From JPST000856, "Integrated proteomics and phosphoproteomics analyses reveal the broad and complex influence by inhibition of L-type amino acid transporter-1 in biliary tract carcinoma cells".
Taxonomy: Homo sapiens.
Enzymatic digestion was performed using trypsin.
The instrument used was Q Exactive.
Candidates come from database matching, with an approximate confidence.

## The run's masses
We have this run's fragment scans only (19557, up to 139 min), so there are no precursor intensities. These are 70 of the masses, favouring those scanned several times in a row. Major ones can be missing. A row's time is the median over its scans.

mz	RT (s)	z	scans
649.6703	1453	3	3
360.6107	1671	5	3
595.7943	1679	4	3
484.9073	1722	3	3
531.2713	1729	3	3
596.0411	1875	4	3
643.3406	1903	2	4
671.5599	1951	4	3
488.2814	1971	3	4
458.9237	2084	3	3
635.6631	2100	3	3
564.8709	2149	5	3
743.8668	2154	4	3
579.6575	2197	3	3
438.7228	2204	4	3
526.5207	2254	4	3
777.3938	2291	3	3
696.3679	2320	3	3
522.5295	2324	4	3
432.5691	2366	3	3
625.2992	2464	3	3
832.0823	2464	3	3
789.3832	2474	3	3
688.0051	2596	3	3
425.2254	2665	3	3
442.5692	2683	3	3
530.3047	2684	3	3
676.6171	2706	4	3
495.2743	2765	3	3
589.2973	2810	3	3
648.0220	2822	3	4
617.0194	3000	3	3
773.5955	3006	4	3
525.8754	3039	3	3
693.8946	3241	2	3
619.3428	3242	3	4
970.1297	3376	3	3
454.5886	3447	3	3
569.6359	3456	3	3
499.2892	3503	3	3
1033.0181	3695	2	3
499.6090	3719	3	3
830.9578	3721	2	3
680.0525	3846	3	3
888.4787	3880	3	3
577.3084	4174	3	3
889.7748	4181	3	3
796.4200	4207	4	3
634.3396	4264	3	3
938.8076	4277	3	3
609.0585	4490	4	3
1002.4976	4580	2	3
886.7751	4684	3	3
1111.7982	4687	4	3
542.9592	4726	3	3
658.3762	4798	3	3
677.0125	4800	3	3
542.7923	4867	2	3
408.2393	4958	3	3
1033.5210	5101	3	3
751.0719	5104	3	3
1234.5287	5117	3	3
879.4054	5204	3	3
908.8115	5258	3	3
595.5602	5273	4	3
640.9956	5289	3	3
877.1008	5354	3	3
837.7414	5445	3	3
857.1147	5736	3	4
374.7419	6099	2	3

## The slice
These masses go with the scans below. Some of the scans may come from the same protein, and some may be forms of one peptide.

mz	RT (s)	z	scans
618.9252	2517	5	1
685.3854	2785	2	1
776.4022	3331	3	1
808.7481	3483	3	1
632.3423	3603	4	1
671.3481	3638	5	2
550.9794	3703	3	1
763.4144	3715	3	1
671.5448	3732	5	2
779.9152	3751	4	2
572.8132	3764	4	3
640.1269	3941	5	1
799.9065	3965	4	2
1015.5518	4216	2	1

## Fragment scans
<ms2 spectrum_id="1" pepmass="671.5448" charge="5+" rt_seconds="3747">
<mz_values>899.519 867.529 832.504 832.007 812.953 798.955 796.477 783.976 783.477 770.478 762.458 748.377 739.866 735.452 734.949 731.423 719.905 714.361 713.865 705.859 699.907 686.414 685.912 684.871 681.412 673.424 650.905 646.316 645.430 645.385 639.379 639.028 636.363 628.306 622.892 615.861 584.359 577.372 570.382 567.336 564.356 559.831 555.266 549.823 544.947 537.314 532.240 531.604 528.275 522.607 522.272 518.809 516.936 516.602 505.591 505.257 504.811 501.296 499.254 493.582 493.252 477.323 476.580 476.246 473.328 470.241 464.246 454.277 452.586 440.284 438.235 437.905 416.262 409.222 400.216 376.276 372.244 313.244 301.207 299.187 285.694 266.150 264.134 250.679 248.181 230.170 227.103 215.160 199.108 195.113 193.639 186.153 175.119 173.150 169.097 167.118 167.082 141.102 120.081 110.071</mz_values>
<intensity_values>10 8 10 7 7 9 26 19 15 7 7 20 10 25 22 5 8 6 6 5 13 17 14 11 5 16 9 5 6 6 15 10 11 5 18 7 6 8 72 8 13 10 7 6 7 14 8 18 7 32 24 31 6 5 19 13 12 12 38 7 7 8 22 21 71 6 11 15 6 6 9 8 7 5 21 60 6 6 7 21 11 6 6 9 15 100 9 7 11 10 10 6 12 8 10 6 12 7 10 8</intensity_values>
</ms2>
Ranking:
* [TMT6plex]-RAAS[Phospho]SDQLRDNS[Phospho]PPPAFK[TMT6plex]PEPPK[TMT6plex] isolated at M+1 (likely, 80%)
* [TMT6plex]-RAASS[Phospho]DQLRDNS[Phospho]PPPAFK[TMT6plex]PEPPK[TMT6plex] isolated at M+1 (long shot, 15%)
The peaks do not settle the modification site.
Source protein: Tight junction protein 2 (TJP2, Q9UDY2)
Assigned peaks under the best match: 230.170 intact tag, 570.382 y3, 473.328 y2, 376.276 y1, 796.477 y5, 735.452 y9++ iso1, 734.949 y9++, 400.216 b6-H3PO4++, 299.187 b4-H3PO4++, 783.976 y10++ iso1, 673.424 internal PAFK[TMT6plex], 783.477 y10++, 285.694 y3++, 464.246 b7-H3PO4++, 193.639 b1++, 899.519 internal PAFK[TMT6plex]PE, 832.504 y11++ iso1, 120.081 imm(F), 650.905 y7++, 867.529 internal PPPAFK[TMT6plex], 577.372 y6++, 832.007 y11++, 770.478 internal PPAFK[TMT6plex], 440.284 b2-NH3, 266.150 internal PPA, 584.359 internal K[TMT6plex]PE, 681.412 y4-H2O

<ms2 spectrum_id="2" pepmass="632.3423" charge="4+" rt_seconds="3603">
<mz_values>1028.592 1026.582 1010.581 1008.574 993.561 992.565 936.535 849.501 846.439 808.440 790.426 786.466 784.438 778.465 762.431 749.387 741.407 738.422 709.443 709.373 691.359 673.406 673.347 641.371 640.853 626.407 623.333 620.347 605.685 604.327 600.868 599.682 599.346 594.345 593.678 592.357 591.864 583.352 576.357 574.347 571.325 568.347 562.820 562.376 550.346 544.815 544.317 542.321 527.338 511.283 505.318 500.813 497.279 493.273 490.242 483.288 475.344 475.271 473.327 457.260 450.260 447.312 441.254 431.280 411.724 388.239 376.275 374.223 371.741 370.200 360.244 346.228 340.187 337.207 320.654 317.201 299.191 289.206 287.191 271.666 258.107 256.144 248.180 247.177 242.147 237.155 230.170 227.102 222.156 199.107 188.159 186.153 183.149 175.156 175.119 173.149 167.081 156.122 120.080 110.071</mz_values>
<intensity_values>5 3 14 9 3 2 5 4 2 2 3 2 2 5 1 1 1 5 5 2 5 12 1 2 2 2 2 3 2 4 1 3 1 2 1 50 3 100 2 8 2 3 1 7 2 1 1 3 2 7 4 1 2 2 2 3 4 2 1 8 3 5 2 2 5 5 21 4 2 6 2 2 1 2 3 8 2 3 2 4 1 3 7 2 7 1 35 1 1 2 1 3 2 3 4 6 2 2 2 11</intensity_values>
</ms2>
Ranking: unknown

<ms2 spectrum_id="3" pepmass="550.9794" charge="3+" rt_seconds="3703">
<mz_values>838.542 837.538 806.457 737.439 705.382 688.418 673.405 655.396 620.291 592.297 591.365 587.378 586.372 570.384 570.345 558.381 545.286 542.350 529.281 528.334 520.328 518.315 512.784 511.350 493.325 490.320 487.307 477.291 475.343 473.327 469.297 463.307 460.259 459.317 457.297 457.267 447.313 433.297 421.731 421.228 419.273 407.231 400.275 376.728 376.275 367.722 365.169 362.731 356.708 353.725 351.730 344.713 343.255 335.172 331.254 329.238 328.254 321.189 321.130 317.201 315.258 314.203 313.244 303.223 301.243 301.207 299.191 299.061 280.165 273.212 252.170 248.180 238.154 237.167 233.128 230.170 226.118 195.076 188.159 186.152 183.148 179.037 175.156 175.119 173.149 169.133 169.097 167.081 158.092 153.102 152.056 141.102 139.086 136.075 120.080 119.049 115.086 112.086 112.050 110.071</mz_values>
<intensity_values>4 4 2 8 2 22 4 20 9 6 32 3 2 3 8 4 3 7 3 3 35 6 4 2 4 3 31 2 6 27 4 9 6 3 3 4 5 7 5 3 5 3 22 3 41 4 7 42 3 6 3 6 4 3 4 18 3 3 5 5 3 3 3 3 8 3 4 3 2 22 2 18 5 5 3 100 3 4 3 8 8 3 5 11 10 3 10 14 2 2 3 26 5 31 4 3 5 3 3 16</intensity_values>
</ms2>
Ranking:
* [TMT6plex]-VASVS[Phospho]PIPAGSK[TMT6plex] (near certain, 99%)
Source protein: Cytoplasmic dynein 1 light intermediate chain 1 (DYNC1LI1, Q9Y6G9)
Assigned peaks: 230.170 intact tag, 376.275 y1, 520.328 y3, 591.365 y4, 487.307 b3, 688.418 y5, 400.275 b2, 655.396 b5-H3PO4, 329.238 b1, 463.307 y2, 301.243 a1, 344.713 y5++, 518.315 p-H3PO4+++, 469.297 b3-H2O, 558.381 a4, 459.317 a3, 226.118 internal PAG, 586.372 b4

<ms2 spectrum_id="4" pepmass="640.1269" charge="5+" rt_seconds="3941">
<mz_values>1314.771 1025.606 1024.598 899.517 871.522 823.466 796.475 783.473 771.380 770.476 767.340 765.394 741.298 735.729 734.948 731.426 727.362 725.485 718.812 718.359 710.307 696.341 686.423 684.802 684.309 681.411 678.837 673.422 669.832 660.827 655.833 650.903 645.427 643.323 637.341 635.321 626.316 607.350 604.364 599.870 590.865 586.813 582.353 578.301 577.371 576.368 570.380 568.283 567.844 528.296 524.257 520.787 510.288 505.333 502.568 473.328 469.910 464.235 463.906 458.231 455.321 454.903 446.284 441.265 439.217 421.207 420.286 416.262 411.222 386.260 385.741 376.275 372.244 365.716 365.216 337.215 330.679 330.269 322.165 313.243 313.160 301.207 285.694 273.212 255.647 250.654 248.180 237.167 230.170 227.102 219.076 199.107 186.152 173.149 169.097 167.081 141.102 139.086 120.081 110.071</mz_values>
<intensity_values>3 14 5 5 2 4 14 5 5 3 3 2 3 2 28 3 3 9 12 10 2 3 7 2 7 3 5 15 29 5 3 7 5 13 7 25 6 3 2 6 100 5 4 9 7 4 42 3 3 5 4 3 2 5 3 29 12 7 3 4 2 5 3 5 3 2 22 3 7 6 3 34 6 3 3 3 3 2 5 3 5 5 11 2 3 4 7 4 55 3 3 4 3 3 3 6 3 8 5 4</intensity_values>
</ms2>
Ranking:
* [TMT6plex]-AAS[Phospho]SDQLRDNS[Phospho]PPPAFK[TMT6plex]PEPPK[TMT6plex] (likely, 80%)
* [TMT6plex]-AASS[Phospho]DQLRDNS[Phospho]PPPAFK[TMT6plex]PEPPK[TMT6plex] (long shot, 20%)
The peaks do not settle the modification site.
Source protein: Tight junction protein 2 (TJP2, Q9UDY2)
Assigned peaks under the best match: 230.170 intact tag, 570.380 y3, 376.275 y1, 473.328 y2, 734.948 y9++, 635.321 b10-H3PO4++, 673.422 internal PAFK[TMT6plex], 796.475 y5, 643.323 b5-H3PO4, 285.694 y3++, 578.301 b9-H3PO4++, 650.903 y7++, 684.309 b10++, 686.423 y8++, 577.371 y6++, 372.244 b2, 528.296 b4-H3PO4, 301.207 b1, 899.517 internal PAFK[TMT6plex]PE, 120.081 imm(F), 783.473 y10++, 771.380 b6-H3PO4, 441.265 b3-H3PO4, 576.368 internal AFK[TMT6plex], 237.167 y2++, 520.787 b8-H3PO4++, 770.476 internal PPAFK[TMT6plex], 681.411 y4-H2O, 731.426 internal FK[TMT6plex]PE, 741.298 b5, 767.340 b12-H3PO4++, 421.207 internal PEPP, 273.212 a1

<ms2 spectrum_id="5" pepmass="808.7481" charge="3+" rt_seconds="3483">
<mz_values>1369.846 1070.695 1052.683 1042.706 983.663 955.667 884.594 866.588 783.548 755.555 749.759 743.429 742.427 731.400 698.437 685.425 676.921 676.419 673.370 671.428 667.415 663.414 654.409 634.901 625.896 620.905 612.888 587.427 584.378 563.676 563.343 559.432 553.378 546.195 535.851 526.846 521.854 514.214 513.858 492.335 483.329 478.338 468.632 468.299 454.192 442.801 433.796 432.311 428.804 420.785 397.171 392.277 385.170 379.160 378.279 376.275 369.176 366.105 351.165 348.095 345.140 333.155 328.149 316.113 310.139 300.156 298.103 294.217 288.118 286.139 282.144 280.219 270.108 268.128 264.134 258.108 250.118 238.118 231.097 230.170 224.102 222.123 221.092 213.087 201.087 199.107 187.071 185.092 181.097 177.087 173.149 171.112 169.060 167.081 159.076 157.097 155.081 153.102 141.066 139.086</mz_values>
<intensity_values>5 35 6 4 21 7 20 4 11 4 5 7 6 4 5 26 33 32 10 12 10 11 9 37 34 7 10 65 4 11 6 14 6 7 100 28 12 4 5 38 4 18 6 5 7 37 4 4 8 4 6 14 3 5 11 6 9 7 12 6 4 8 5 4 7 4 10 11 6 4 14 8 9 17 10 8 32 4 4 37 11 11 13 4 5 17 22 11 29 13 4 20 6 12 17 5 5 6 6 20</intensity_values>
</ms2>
Ranking:
* [TMT6plex]-K[TMT6plex]PVTVSPTTPTS[Phospho]PTEGEAS (likely, 70%)
* [TMT6plex]-K[TMT6plex]PVTVSPTTPT[Phospho]SPTEGEAS (long shot, 20%)
* [TMT6plex]-K[TMT6plex]PVTVSPTTPTSPT[Phospho]EGEAS (long shot, 5%)
The peaks do not settle the modification site.
Source protein: Cytoplasmic dynein 1 light intermediate chain 1 (DYNC1LI1, Q9Y6G9)
Assigned peaks under the best match: 535.851 b6++, 587.427 b1, 492.335 b5++, 230.170 intact tag, 634.901 b8++, 442.801 b4++, 1070.695 b6, 625.896 b8-H2O++, 676.921 b9-H2O++ iso1, 676.419 b9-H2O++, 181.097 internal PT-H2O, 526.846 b6-H2O++, 685.425 b9++, 187.071 internal EG, 983.663 b5, 171.112 internal PT-CO, 884.594 b4, 199.107 internal PT, 268.128 internal SPT-H2O, 159.076 y2-H2O, 559.432 a1, 392.277 b3++, 282.144 internal PTT-H2O, 177.087 y2, 167.081 internal SP-H2O, 294.217 b1++, 185.092 internal SP, 783.548 b3, 298.103 internal EGE-H2O, 258.108 internal GEA, 310.139 internal PTE-H2O, 366.105 internal PTS[Phospho], 955.667 a5, 169.060 internal EG-H2O, 348.095 internal PTS[Phospho]-H2O, 1052.683 b6-H2O, 288.118 y3-H2O, 1369.846 b9, 201.087 internal EA, 157.097 internal SP-CO, 328.149 internal PTE, 300.156 internal PTT, 316.113 internal EGE, 755.555 a3, 213.087 internal TE-H2O, 866.588 b4-H2O, 1042.706 a6, 514.214 internal PTEGE, 584.378 b7++, 345.140 y4-H2O, 286.139 internal SPT, 433.796 b4-H2O++, 231.097 internal TE, 483.329 b5-H2O++, 385.170 internal PTEG

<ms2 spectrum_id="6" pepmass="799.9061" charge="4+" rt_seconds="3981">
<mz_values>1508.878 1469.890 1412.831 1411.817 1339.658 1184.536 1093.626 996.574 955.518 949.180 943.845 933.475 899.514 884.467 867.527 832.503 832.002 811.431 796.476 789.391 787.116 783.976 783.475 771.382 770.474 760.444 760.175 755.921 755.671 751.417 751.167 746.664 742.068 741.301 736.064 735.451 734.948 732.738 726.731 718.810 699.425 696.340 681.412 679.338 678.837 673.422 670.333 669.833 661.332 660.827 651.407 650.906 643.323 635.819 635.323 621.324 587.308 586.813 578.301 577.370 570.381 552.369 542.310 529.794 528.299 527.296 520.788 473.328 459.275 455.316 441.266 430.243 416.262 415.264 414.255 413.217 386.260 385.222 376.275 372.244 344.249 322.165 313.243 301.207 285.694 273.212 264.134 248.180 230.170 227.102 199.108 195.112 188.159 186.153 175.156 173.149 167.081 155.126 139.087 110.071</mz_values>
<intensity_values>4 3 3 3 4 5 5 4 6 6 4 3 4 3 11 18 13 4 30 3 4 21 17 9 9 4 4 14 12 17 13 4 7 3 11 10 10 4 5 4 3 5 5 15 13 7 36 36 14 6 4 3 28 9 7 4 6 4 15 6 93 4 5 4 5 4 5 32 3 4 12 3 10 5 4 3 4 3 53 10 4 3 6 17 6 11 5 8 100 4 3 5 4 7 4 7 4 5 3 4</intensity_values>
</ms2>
Ranking:
* [TMT6plex]-AASS[Phospho]DQLRDNS[Phospho]PPPAFK[TMT6plex]PEPPK[TMT6plex] (very likely, 85%)
* [TMT6plex]-AAS[Phospho]SDQLRDNS[Phospho]PPPAFK[TMT6plex]PEPPK[TMT6plex] (long shot, 10%)
The peaks do not settle the modification site.
Source protein: Tight junction protein 2 (TJP2, Q9UDY2)
Assigned peaks under the best match: 230.170 intact tag, 570.381 y3, 376.275 y1, 473.328 y2, 796.476 y5, 643.323 b5-H3PO4, 783.976 y10++ iso1, 832.503 y11++ iso1, 783.475 y10++, 301.207 b1, 578.301 b9-H3PO4++, 832.002 y11++, 441.266 b3-H2O, 273.212 a1, 867.527 internal PPPAFK[TMT6plex], 735.451 y9++ iso1, 734.948 y9++, 372.244 b2, 635.819 b10-H3PO4++ iso1, 770.474 internal PPAFK[TMT6plex], 771.382 b6-H3PO4, 673.422 internal PAFK[TMT6plex], 635.323 b10-H3PO4++, 577.370 y6++, 285.694 y3++, 528.299 b4-H3PO4, 681.412 y4-H2O, 520.788 b8-H3PO4++, 651.407 y7++ iso1, 344.249 a2, 552.369 y3-H2O, 455.316 y2-H2O, 899.514 internal PAFK[TMT6plex]PE, 459.275 b3, 884.467 b7-H3PO4, 699.425 y4, 650.906 y7++, 385.222 internal LRD, 741.301 b5, 413.217 internal PPAF

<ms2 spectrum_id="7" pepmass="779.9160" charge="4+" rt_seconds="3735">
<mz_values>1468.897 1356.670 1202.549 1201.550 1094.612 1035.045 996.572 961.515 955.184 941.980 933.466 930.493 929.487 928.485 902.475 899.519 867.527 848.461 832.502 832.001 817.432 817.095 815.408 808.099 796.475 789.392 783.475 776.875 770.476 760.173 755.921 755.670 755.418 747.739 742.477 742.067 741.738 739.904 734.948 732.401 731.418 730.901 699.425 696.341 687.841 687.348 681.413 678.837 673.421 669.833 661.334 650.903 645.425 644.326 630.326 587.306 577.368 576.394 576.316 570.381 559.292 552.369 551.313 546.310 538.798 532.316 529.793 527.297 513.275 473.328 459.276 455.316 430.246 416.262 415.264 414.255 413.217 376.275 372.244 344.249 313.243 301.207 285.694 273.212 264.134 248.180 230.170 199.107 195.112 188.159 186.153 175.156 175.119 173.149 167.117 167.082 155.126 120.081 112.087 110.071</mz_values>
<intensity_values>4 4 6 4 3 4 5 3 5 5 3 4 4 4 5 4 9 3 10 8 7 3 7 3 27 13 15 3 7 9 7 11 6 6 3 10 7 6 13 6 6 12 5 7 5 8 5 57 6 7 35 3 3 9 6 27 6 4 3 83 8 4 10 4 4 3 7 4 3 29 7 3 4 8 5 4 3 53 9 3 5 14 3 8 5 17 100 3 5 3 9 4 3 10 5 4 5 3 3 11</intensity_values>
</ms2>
Compared with scan 6, this peptide measures about 79.96 Da lighter. Shared peaks include that scan's y3++, y4, y5, y6++, y7++, y9++, y10++ and y11++. Moved by the same mass: that scan's b5 to 661.334.
Ranking:
* [TMT6plex]-AASSDQLRDNS[Phospho]PPPAFK[TMT6plex]PEPPK[TMT6plex] (near certain, 99%)
Source protein: Tight junction protein 2 (TJP2, Q9UDY2)
Assigned peaks: 230.170 intact tag, 570.381 y3, 678.837 b11-H3PO4++, 376.275 y1, 661.334 b5, 473.328 y2, 587.306 b9++, 796.475 y5, 783.475 y10++, 301.207 b1, 789.392 b6, 734.948 y9++, 755.670 p-H3PO4++++ iso1, 832.502 y11++ iso1, 867.527 internal PPPAFK[TMT6plex], 644.326 b10++, 372.244 b2, 832.001 y11++, 273.212 a1, 755.921 p-H3PO4++++ iso2, 529.793 b8++, 459.276 b3, 770.476 internal PPAFK[TMT6plex], 755.418 p-H3PO4++++, 577.368 y6++, 673.421 internal PAFK[TMT6plex], 195.112 internal PP, 681.413 y4-H2O, 699.425 y4, 167.117 internal PP-CO, 902.475 b7, 899.519 internal PAFK[TMT6plex]PE, 1356.670 b11-H3PO4, 552.369 y3-H2O, 1468.897 y9, 546.310 b4, 650.903 y7++, 513.275 internal DQLR, 120.081 imm(F), 933.466 b16-H3PO4++, 285.694 y3++, 112.087 imm(R-NH3), 413.217 internal PPAF, 344.249 a2, 455.316 y2-H2O

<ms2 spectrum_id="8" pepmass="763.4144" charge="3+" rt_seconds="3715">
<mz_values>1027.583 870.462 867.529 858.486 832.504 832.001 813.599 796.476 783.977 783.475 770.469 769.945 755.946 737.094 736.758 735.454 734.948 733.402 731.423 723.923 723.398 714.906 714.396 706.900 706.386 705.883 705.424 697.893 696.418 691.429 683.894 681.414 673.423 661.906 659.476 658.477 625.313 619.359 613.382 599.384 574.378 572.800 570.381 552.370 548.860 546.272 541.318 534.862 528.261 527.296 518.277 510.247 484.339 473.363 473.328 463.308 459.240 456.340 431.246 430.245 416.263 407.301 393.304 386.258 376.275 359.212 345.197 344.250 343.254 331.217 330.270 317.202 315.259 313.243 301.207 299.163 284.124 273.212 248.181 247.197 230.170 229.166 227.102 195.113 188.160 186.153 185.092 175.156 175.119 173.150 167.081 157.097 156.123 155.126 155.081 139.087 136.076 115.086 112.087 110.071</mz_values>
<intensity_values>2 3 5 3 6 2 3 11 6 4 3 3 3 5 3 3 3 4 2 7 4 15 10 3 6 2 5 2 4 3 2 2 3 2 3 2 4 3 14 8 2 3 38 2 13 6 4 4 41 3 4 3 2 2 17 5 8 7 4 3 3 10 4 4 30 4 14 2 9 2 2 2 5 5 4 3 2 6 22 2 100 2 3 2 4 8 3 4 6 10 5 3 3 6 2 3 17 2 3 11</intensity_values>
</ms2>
Relative to scan 7, this peptide measures about 828.41 Da lighter. Recurring here: scan 7's y1, y2, y3, y5, y9++, y10++ and y11++.
Ranking:
* [TMT6plex]-DNS[Phospho]PPPAFK[TMT6plex]PEPPK[TMT6plex] (near certain, 99%)
Source protein: Tight junction protein 2 (TJP2, Q9UDY2)
Assigned peaks: 230.170 intact tag, 528.261 b3-H3PO4, 570.381 y3, 376.275 y1, 473.328 y2, 345.197 b1, 796.476 y5, 459.240 b2, 783.977 y10++ iso1, 867.529 internal PPPAFK[TMT6plex], 783.475 y10++, 431.246 a2, 625.313 b4-H3PO4, 735.454 y9++ iso1, 734.948 y9++, 673.423 internal PAFK[TMT6plex], 681.414 y4-H2O, 832.001 y11++, 697.893 b9-H3PO4++, 317.202 a1, 552.370 y3-H2O

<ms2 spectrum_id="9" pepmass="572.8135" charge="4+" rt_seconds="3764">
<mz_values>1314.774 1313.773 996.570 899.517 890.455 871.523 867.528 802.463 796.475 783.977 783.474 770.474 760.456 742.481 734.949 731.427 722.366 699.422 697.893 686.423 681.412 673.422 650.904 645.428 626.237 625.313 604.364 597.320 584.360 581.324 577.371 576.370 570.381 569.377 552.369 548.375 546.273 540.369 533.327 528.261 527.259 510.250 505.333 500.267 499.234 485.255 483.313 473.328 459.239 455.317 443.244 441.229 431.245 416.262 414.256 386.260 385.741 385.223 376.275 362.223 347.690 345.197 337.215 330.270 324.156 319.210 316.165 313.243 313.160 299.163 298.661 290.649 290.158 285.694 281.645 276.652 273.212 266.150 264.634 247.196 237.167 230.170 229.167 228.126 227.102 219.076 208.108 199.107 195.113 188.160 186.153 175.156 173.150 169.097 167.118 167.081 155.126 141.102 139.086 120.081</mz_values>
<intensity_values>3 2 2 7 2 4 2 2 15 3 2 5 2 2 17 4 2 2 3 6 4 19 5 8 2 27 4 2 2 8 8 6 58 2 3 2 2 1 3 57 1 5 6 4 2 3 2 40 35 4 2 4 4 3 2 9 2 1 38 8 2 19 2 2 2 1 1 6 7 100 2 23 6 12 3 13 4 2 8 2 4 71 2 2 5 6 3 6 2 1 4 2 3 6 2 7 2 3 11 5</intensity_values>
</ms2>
The same neutral mass as scan 8, in a different charge state. Shared peaks include scan 8's b1, b2, y1, y2, y3, y5, y9++ and y10++.
Ranking:
* [TMT6plex]-DNS[Phospho]PPPAFK[TMT6plex]PEPPK[TMT6plex] (near certain, 99%)
Source protein: Tight junction protein 2 (TJP2, Q9UDY2)
Assigned peaks: 230.170 intact tag, 570.381 y3, 528.261 b3-H3PO4, 473.328 y2, 376.275 y1, 459.239 b2, 625.313 b4-H3PO4, 673.422 internal PAFK[TMT6plex], 345.197 b1, 734.949 y9++, 796.475 y5, 285.694 y3++, 577.371 y6++, 899.517 internal PAFK[TMT6plex]PE, 686.423 y8++, 169.097 internal PA, 505.333 internal FK[TMT6plex], 199.107 internal PE-CO, 576.370 internal AFK[TMT6plex], 650.904 y7++, 227.102 internal PE, 120.081 imm(F), 770.474 internal PPAFK[TMT6plex], 681.412 y4-H2O, 237.167 y2++, 441.229 b2-H2O, 455.317 y2-H2O, 731.427 internal FK[TMT6plex]PE, 431.245 a2, 141.102 internal PA-CO, 552.369 y3-H2O, 697.893 b9-H3PO4++, 195.113 internal PP, 324.156 internal PEP, 890.455 b7-H3PO4, 699.422 y4, 584.360 internal K[TMT6plex]PE, 867.528 internal PPPAFK[TMT6plex], 783.474 y10++, 626.237 b3, 167.118 internal PP-CO, 722.366 b5-H3PO4, 266.150 internal PPA, 316.165 internal PAF

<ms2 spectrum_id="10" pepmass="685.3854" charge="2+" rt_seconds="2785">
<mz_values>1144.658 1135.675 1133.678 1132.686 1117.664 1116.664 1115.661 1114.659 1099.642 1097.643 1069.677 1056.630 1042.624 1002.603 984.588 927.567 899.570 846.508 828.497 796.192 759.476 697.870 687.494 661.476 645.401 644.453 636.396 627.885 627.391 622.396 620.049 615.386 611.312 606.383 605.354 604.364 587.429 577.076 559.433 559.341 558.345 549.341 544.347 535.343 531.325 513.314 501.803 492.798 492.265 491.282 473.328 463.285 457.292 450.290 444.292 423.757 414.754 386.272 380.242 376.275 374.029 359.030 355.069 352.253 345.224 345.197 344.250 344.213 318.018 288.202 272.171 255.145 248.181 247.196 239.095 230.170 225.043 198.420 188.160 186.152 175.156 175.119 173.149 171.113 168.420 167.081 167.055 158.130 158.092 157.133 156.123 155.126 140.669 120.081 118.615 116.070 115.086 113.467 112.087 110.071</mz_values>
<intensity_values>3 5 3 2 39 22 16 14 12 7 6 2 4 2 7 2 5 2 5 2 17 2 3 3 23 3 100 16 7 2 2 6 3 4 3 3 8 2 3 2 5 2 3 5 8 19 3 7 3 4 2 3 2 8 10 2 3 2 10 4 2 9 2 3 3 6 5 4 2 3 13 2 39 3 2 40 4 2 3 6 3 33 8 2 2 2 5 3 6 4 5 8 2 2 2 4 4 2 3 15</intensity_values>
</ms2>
Ranking:
* [TMT6plex]-K[TMT6plex]GDS[Phospho]VGLR (near certain, 99%)
Source protein: Tight junction protein 2 (TJP2, Q9UDY2) (or a close relative)
Assigned peaks: 636.396 p-H3PO4++, 230.170 intact tag, 175.119 y1, 513.314 y5-H3PO4, 759.476 b3, 444.292 y4, 587.429 b1, 492.798 b6-H3PO4++, 984.588 b6-H3PO4, 158.092 y1-NH3, 828.497 b4-H3PO4, 288.202 y2, 345.224 y3, 644.453 b2, 112.087 imm(R-NH3), 414.754 b4-H3PO4++, 559.433 a1, 549.341 b7-H3PO4++, 927.567 b5-H3PO4

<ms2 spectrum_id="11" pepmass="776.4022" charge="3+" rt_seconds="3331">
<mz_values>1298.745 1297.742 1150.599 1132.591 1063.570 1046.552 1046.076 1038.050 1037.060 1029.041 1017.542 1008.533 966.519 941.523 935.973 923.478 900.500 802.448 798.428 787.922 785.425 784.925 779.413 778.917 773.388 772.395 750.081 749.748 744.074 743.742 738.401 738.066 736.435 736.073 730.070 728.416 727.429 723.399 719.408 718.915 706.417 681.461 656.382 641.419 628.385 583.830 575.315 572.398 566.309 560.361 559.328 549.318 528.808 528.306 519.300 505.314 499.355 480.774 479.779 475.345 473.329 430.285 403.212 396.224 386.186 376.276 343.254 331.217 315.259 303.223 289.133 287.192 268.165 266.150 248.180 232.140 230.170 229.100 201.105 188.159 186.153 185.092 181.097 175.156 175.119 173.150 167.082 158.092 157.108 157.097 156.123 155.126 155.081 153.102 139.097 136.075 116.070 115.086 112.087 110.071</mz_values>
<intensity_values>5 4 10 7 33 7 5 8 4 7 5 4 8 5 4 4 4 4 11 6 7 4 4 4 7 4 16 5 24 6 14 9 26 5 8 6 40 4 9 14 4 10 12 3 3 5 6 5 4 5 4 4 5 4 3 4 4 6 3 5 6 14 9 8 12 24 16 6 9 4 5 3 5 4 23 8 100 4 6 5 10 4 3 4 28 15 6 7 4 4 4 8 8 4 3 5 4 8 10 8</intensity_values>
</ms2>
Ranking:
* [TMT6plex]-ISPEERRS[Phospho]PPAPGLQPMR (near certain, 99%)
Source protein: Fos-related antigen 2 (FOSL2, P15408)
Assigned peaks: 230.170 intact tag, 1063.570 y10, 175.119 y1, 343.254 b1, 430.285 b2, 656.382 b4, 386.186 y3-NH3, 798.428 y7, 112.087 imm(R-NH3), 315.259 a1, 403.212 y3, 966.519 y9, 396.224 internal PGLQ, 785.425 b5, 1046.552 y10-NH3, 1132.591 y11-H3PO4, 158.092 y1-NH3, 743.742 p-H3PO4+++, 268.165 internal PGL, 289.133 y2-NH3, 941.523 b6, 583.830 b8-H3PO4++, 157.108 y1-H2O, 549.318 b7++, 266.150 internal PPA, 628.385 a4

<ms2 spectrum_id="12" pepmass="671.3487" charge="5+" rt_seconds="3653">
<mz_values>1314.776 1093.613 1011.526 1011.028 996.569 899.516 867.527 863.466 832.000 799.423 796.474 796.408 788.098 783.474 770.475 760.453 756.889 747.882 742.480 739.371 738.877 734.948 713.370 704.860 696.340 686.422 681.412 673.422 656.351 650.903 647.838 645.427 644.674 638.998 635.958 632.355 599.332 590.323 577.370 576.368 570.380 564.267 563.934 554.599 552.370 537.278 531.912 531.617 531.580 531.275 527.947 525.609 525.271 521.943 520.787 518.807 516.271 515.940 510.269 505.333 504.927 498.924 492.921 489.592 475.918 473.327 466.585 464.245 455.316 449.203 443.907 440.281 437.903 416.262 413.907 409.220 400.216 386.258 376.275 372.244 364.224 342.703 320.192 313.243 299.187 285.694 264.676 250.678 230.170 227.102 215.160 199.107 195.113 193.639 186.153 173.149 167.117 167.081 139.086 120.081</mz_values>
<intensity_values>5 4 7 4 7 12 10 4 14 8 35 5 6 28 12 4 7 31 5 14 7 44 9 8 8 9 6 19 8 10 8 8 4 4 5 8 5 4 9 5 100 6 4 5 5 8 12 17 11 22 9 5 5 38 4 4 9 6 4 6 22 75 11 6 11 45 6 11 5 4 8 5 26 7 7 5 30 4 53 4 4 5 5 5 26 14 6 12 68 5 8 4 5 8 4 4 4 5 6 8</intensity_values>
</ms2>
Compared with scan 6, this peptide measures about 156.11 Da heavier. Recurring here: that scan's y3, y3++, y5, y6++, y7++, y9++, y10++ and y11++.
Ranking:
* [TMT6plex]-RAAS[Phospho]SDQLRDNS[Phospho]PPPAFK[TMT6plex]PEPPK[TMT6plex] (very likely, 90%)
* [TMT6plex]-RAASS[Phospho]DQLRDNS[Phospho]PPPAFK[TMT6plex]PEPPK[TMT6plex] (long shot, 10%)
The peaks do not settle the modification site.
Source protein: Tight junction protein 2 (TJP2, Q9UDY2)
Assigned peaks under the best match: 570.380 y3, 230.170 intact tag, 376.275 y1, 473.327 y2, 734.948 y9++, 796.474 y5, 400.216 b6-H3PO4++, 783.474 y10++, 299.187 b4-H3PO4++, 673.422 internal PAFK[TMT6plex], 832.000 y11++, 285.694 y3++, 770.475 internal PPAFK[TMT6plex], 899.516 internal PAFK[TMT6plex]PE, 464.245 b7-H3PO4++, 650.903 y7++, 867.527 internal PPPAFK[TMT6plex], 577.370 y6++, 713.370 b11-H3PO4++, 686.422 y8++, 799.423 b6-H3PO4, 696.340 b10-H2O++, 656.351 b10-H3PO4++, 193.639 b1++, 120.081 imm(F), 681.412 y4-H2O, 264.676 b3++, 505.333 internal FK[TMT6plex], 455.316 y2-H2O, 227.102 internal PE, 195.113 internal PP, 440.281 b2-NH3, 342.703 b5-H3PO4++, 576.368 internal AFK[TMT6plex], 552.370 y3-H2O, 449.203 b6++, 167.117 internal PP-CO, 520.787 b8-H3PO4++, 199.107 internal PE-CO, 510.269 internal PPPAF

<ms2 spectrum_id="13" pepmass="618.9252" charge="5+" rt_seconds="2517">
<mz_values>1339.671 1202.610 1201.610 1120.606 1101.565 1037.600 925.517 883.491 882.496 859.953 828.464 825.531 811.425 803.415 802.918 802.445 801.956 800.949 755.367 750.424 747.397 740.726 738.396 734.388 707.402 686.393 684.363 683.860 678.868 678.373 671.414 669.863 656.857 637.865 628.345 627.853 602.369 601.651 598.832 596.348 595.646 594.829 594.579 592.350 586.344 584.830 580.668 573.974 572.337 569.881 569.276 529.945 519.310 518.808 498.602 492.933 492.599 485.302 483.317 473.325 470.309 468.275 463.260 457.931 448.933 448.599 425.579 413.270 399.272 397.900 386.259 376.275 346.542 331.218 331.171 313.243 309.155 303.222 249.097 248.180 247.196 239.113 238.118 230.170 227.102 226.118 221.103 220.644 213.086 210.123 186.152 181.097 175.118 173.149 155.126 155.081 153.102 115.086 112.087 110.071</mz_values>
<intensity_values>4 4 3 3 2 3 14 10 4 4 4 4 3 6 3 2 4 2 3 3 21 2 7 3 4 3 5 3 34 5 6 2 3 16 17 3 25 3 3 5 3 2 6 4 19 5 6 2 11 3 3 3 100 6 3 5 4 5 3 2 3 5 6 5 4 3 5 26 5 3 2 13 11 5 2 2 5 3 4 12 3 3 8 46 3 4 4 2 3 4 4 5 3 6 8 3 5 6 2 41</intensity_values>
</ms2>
Ranking:
* [TMT6plex]-THK[TMT6plex]PDPGTPQHT[Phospho]SSRPPEPQ[Deamidated]K[TMT6plex] (toss-up, 55%)
Source protein: Tight junction protein 2 (TJP2, Q9UDY2), if the peptide is right
Assigned peaks: 519.310 b5++, 230.170 intact tag, 110.071 imm(H), 413.270 b3++, 602.369 y3, 628.345 y9++, 637.865 b8-H2O++, 925.517 y6, 376.275 y1, 346.542 b5+++, 738.396 y11-H3PO4++, 463.260 y6++, 468.275 b2, 331.218 b1, 584.830 y8++, 596.348 b7++, 226.118 internal PQ, 707.402 internal HK[TMT6plex]PD, 828.464 y5, 825.531 b3, 397.900 b7+++, 303.222 a1, 686.393 b9-H2O++, 750.424 b10-H2O++, 213.086 internal PD, 227.102 internal PE, 155.081 internal PG, 331.171 internal SSR, 112.087 imm(R-NH3), 669.863 y10-H3PO4++

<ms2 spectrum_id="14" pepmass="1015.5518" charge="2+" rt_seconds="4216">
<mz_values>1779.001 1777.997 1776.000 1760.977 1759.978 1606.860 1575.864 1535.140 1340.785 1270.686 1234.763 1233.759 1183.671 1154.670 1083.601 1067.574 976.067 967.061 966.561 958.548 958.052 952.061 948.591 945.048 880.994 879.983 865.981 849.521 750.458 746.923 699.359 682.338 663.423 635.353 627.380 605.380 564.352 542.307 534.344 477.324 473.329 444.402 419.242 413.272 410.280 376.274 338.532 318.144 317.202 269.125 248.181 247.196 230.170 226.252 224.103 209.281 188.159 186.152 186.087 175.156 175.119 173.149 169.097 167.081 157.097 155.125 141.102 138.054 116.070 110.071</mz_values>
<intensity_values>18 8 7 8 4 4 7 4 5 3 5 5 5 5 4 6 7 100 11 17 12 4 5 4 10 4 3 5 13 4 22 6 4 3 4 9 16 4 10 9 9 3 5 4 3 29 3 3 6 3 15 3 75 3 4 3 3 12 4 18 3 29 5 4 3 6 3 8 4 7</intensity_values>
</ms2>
Ranking:
* [TMT6plex]-S[Phospho]REDLTAVVSVSTK[TMT6plex] (very likely, 95%)
Source protein: Tight junction protein 2 (TJP2, Q9UDY2)
Assigned peaks: 230.170 intact tag, 376.274 y1, 699.359 b4-H3PO4, 564.352 y3, 750.458 y5, 966.561 p-H3PO4++, 477.324 y2, 1234.763 y10 iso1, 849.521 y6, 1233.759 y10, 948.591 y7, 542.307 b8-H3PO4++, 663.423 y4, 1083.601 b8-H3PO4, 635.353 b10-H3PO4++

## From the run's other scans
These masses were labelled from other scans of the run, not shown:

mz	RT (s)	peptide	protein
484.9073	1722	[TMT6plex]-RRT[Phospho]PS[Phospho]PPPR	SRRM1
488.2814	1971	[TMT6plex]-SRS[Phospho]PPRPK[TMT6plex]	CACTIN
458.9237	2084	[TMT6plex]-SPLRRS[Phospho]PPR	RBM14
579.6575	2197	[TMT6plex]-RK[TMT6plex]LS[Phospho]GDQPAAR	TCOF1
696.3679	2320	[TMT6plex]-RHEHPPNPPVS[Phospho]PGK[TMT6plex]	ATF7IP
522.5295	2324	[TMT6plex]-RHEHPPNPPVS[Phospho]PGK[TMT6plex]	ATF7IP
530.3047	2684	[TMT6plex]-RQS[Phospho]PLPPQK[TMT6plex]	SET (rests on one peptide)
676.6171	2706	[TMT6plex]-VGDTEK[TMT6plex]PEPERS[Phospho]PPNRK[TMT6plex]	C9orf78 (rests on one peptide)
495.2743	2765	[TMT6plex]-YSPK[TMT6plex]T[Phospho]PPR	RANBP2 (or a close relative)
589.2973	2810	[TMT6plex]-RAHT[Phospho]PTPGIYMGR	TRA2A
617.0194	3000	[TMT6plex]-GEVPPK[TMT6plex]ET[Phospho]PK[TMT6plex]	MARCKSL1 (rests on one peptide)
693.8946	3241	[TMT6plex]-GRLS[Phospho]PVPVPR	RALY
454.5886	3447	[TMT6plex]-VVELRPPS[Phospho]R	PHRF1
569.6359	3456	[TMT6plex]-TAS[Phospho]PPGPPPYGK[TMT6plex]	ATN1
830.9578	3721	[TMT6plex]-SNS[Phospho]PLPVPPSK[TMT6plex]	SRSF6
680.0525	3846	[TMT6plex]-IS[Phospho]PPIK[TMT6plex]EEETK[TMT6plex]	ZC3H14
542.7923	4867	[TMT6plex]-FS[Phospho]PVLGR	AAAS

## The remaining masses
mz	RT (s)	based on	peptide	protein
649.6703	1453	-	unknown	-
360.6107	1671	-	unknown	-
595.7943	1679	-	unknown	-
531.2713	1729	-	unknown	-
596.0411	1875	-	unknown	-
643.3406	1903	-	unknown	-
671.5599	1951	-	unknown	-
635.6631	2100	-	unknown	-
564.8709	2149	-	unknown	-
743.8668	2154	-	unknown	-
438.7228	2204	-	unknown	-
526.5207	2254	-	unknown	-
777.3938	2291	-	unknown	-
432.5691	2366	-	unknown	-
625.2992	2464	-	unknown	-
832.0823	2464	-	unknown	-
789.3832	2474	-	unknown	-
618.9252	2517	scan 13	[TMT6plex]-THK[TMT6plex]PDPGTPQHT[Phospho]SSRPPEPQ[Deamidated]K[TMT6plex] (uncertain)	TJP2, if the peptide is right
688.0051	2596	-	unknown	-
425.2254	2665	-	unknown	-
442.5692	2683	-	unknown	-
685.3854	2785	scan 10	[TMT6plex]-K[TMT6plex]GDS[Phospho]VGLR	TJP2 (or a close relative)
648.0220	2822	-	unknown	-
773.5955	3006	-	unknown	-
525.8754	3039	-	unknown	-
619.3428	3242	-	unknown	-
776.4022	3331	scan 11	[TMT6plex]-ISPEERRS[Phospho]PPAPGLQPMR	FOSL2
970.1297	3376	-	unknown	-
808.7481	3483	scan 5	[TMT6plex]-K[TMT6plex]PVTVSPTTPTS[Phospho]PTEGEAS (site uncertain)	DYNC1LI1
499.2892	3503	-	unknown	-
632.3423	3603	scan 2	unknown	-
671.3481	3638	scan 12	[TMT6plex]-RAAS[Phospho]SDQLRDNS[Phospho]PPPAFK[TMT6plex]PEPPK[TMT6plex] (site uncertain)	TJP2
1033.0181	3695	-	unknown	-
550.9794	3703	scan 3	[TMT6plex]-VASVS[Phospho]PIPAGSK[TMT6plex]	DYNC1LI1
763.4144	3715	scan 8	[TMT6plex]-DNS[Phospho]PPPAFK[TMT6plex]PEPPK[TMT6plex]	TJP2
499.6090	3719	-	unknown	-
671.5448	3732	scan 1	[TMT6plex]-RAAS[Phospho]SDQLRDNS[Phospho]PPPAFK[TMT6plex]PEPPK[TMT6plex] isolated at M+1 (site uncertain)	TJP2
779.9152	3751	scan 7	[TMT6plex]-AASSDQLRDNS[Phospho]PPPAFK[TMT6plex]PEPPK[TMT6plex]	TJP2
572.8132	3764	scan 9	[TMT6plex]-DNS[Phospho]PPPAFK[TMT6plex]PEPPK[TMT6plex]	TJP2
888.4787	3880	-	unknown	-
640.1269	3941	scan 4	[TMT6plex]-AAS[Phospho]SDQLRDNS[Phospho]PPPAFK[TMT6plex]PEPPK[TMT6plex] (site uncertain)	TJP2
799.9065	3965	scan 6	[TMT6plex]-AASS[Phospho]DQLRDNS[Phospho]PPPAFK[TMT6plex]PEPPK[TMT6plex] (site uncertain)	TJP2
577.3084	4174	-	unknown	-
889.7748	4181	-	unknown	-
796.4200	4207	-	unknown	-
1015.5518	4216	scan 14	[TMT6plex]-S[Phospho]REDLTAVVSVSTK[TMT6plex]	TJP2
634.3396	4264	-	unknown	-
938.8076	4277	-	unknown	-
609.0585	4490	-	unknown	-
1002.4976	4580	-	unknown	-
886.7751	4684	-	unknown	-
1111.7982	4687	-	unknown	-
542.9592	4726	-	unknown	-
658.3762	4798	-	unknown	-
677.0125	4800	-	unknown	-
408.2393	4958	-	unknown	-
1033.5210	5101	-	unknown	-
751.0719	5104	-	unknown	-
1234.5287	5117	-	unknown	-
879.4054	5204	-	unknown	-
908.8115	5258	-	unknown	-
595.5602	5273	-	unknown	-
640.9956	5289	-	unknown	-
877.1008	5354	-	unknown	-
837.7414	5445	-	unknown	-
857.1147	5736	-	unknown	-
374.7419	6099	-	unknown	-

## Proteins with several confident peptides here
- Scans 1, 4, 6, 7, 8, 9, 10, 12 and 14: 5 peptides of Tight junction protein 2 (TJP2, Q9UDY2). These scans cover residues 517-524, 702-715 and 975-997 of its 1190 residues. 1 of the peptides could also come from a close relative. Scan 13 may belong here too.
- Scans 3 and 5: 2 peptides of Cytoplasmic dynein 1 light intermediate chain 1 (DYNC1LI1, Q9Y6G9). These scans cover residues 417-428 and 505-523 of its 523 residues.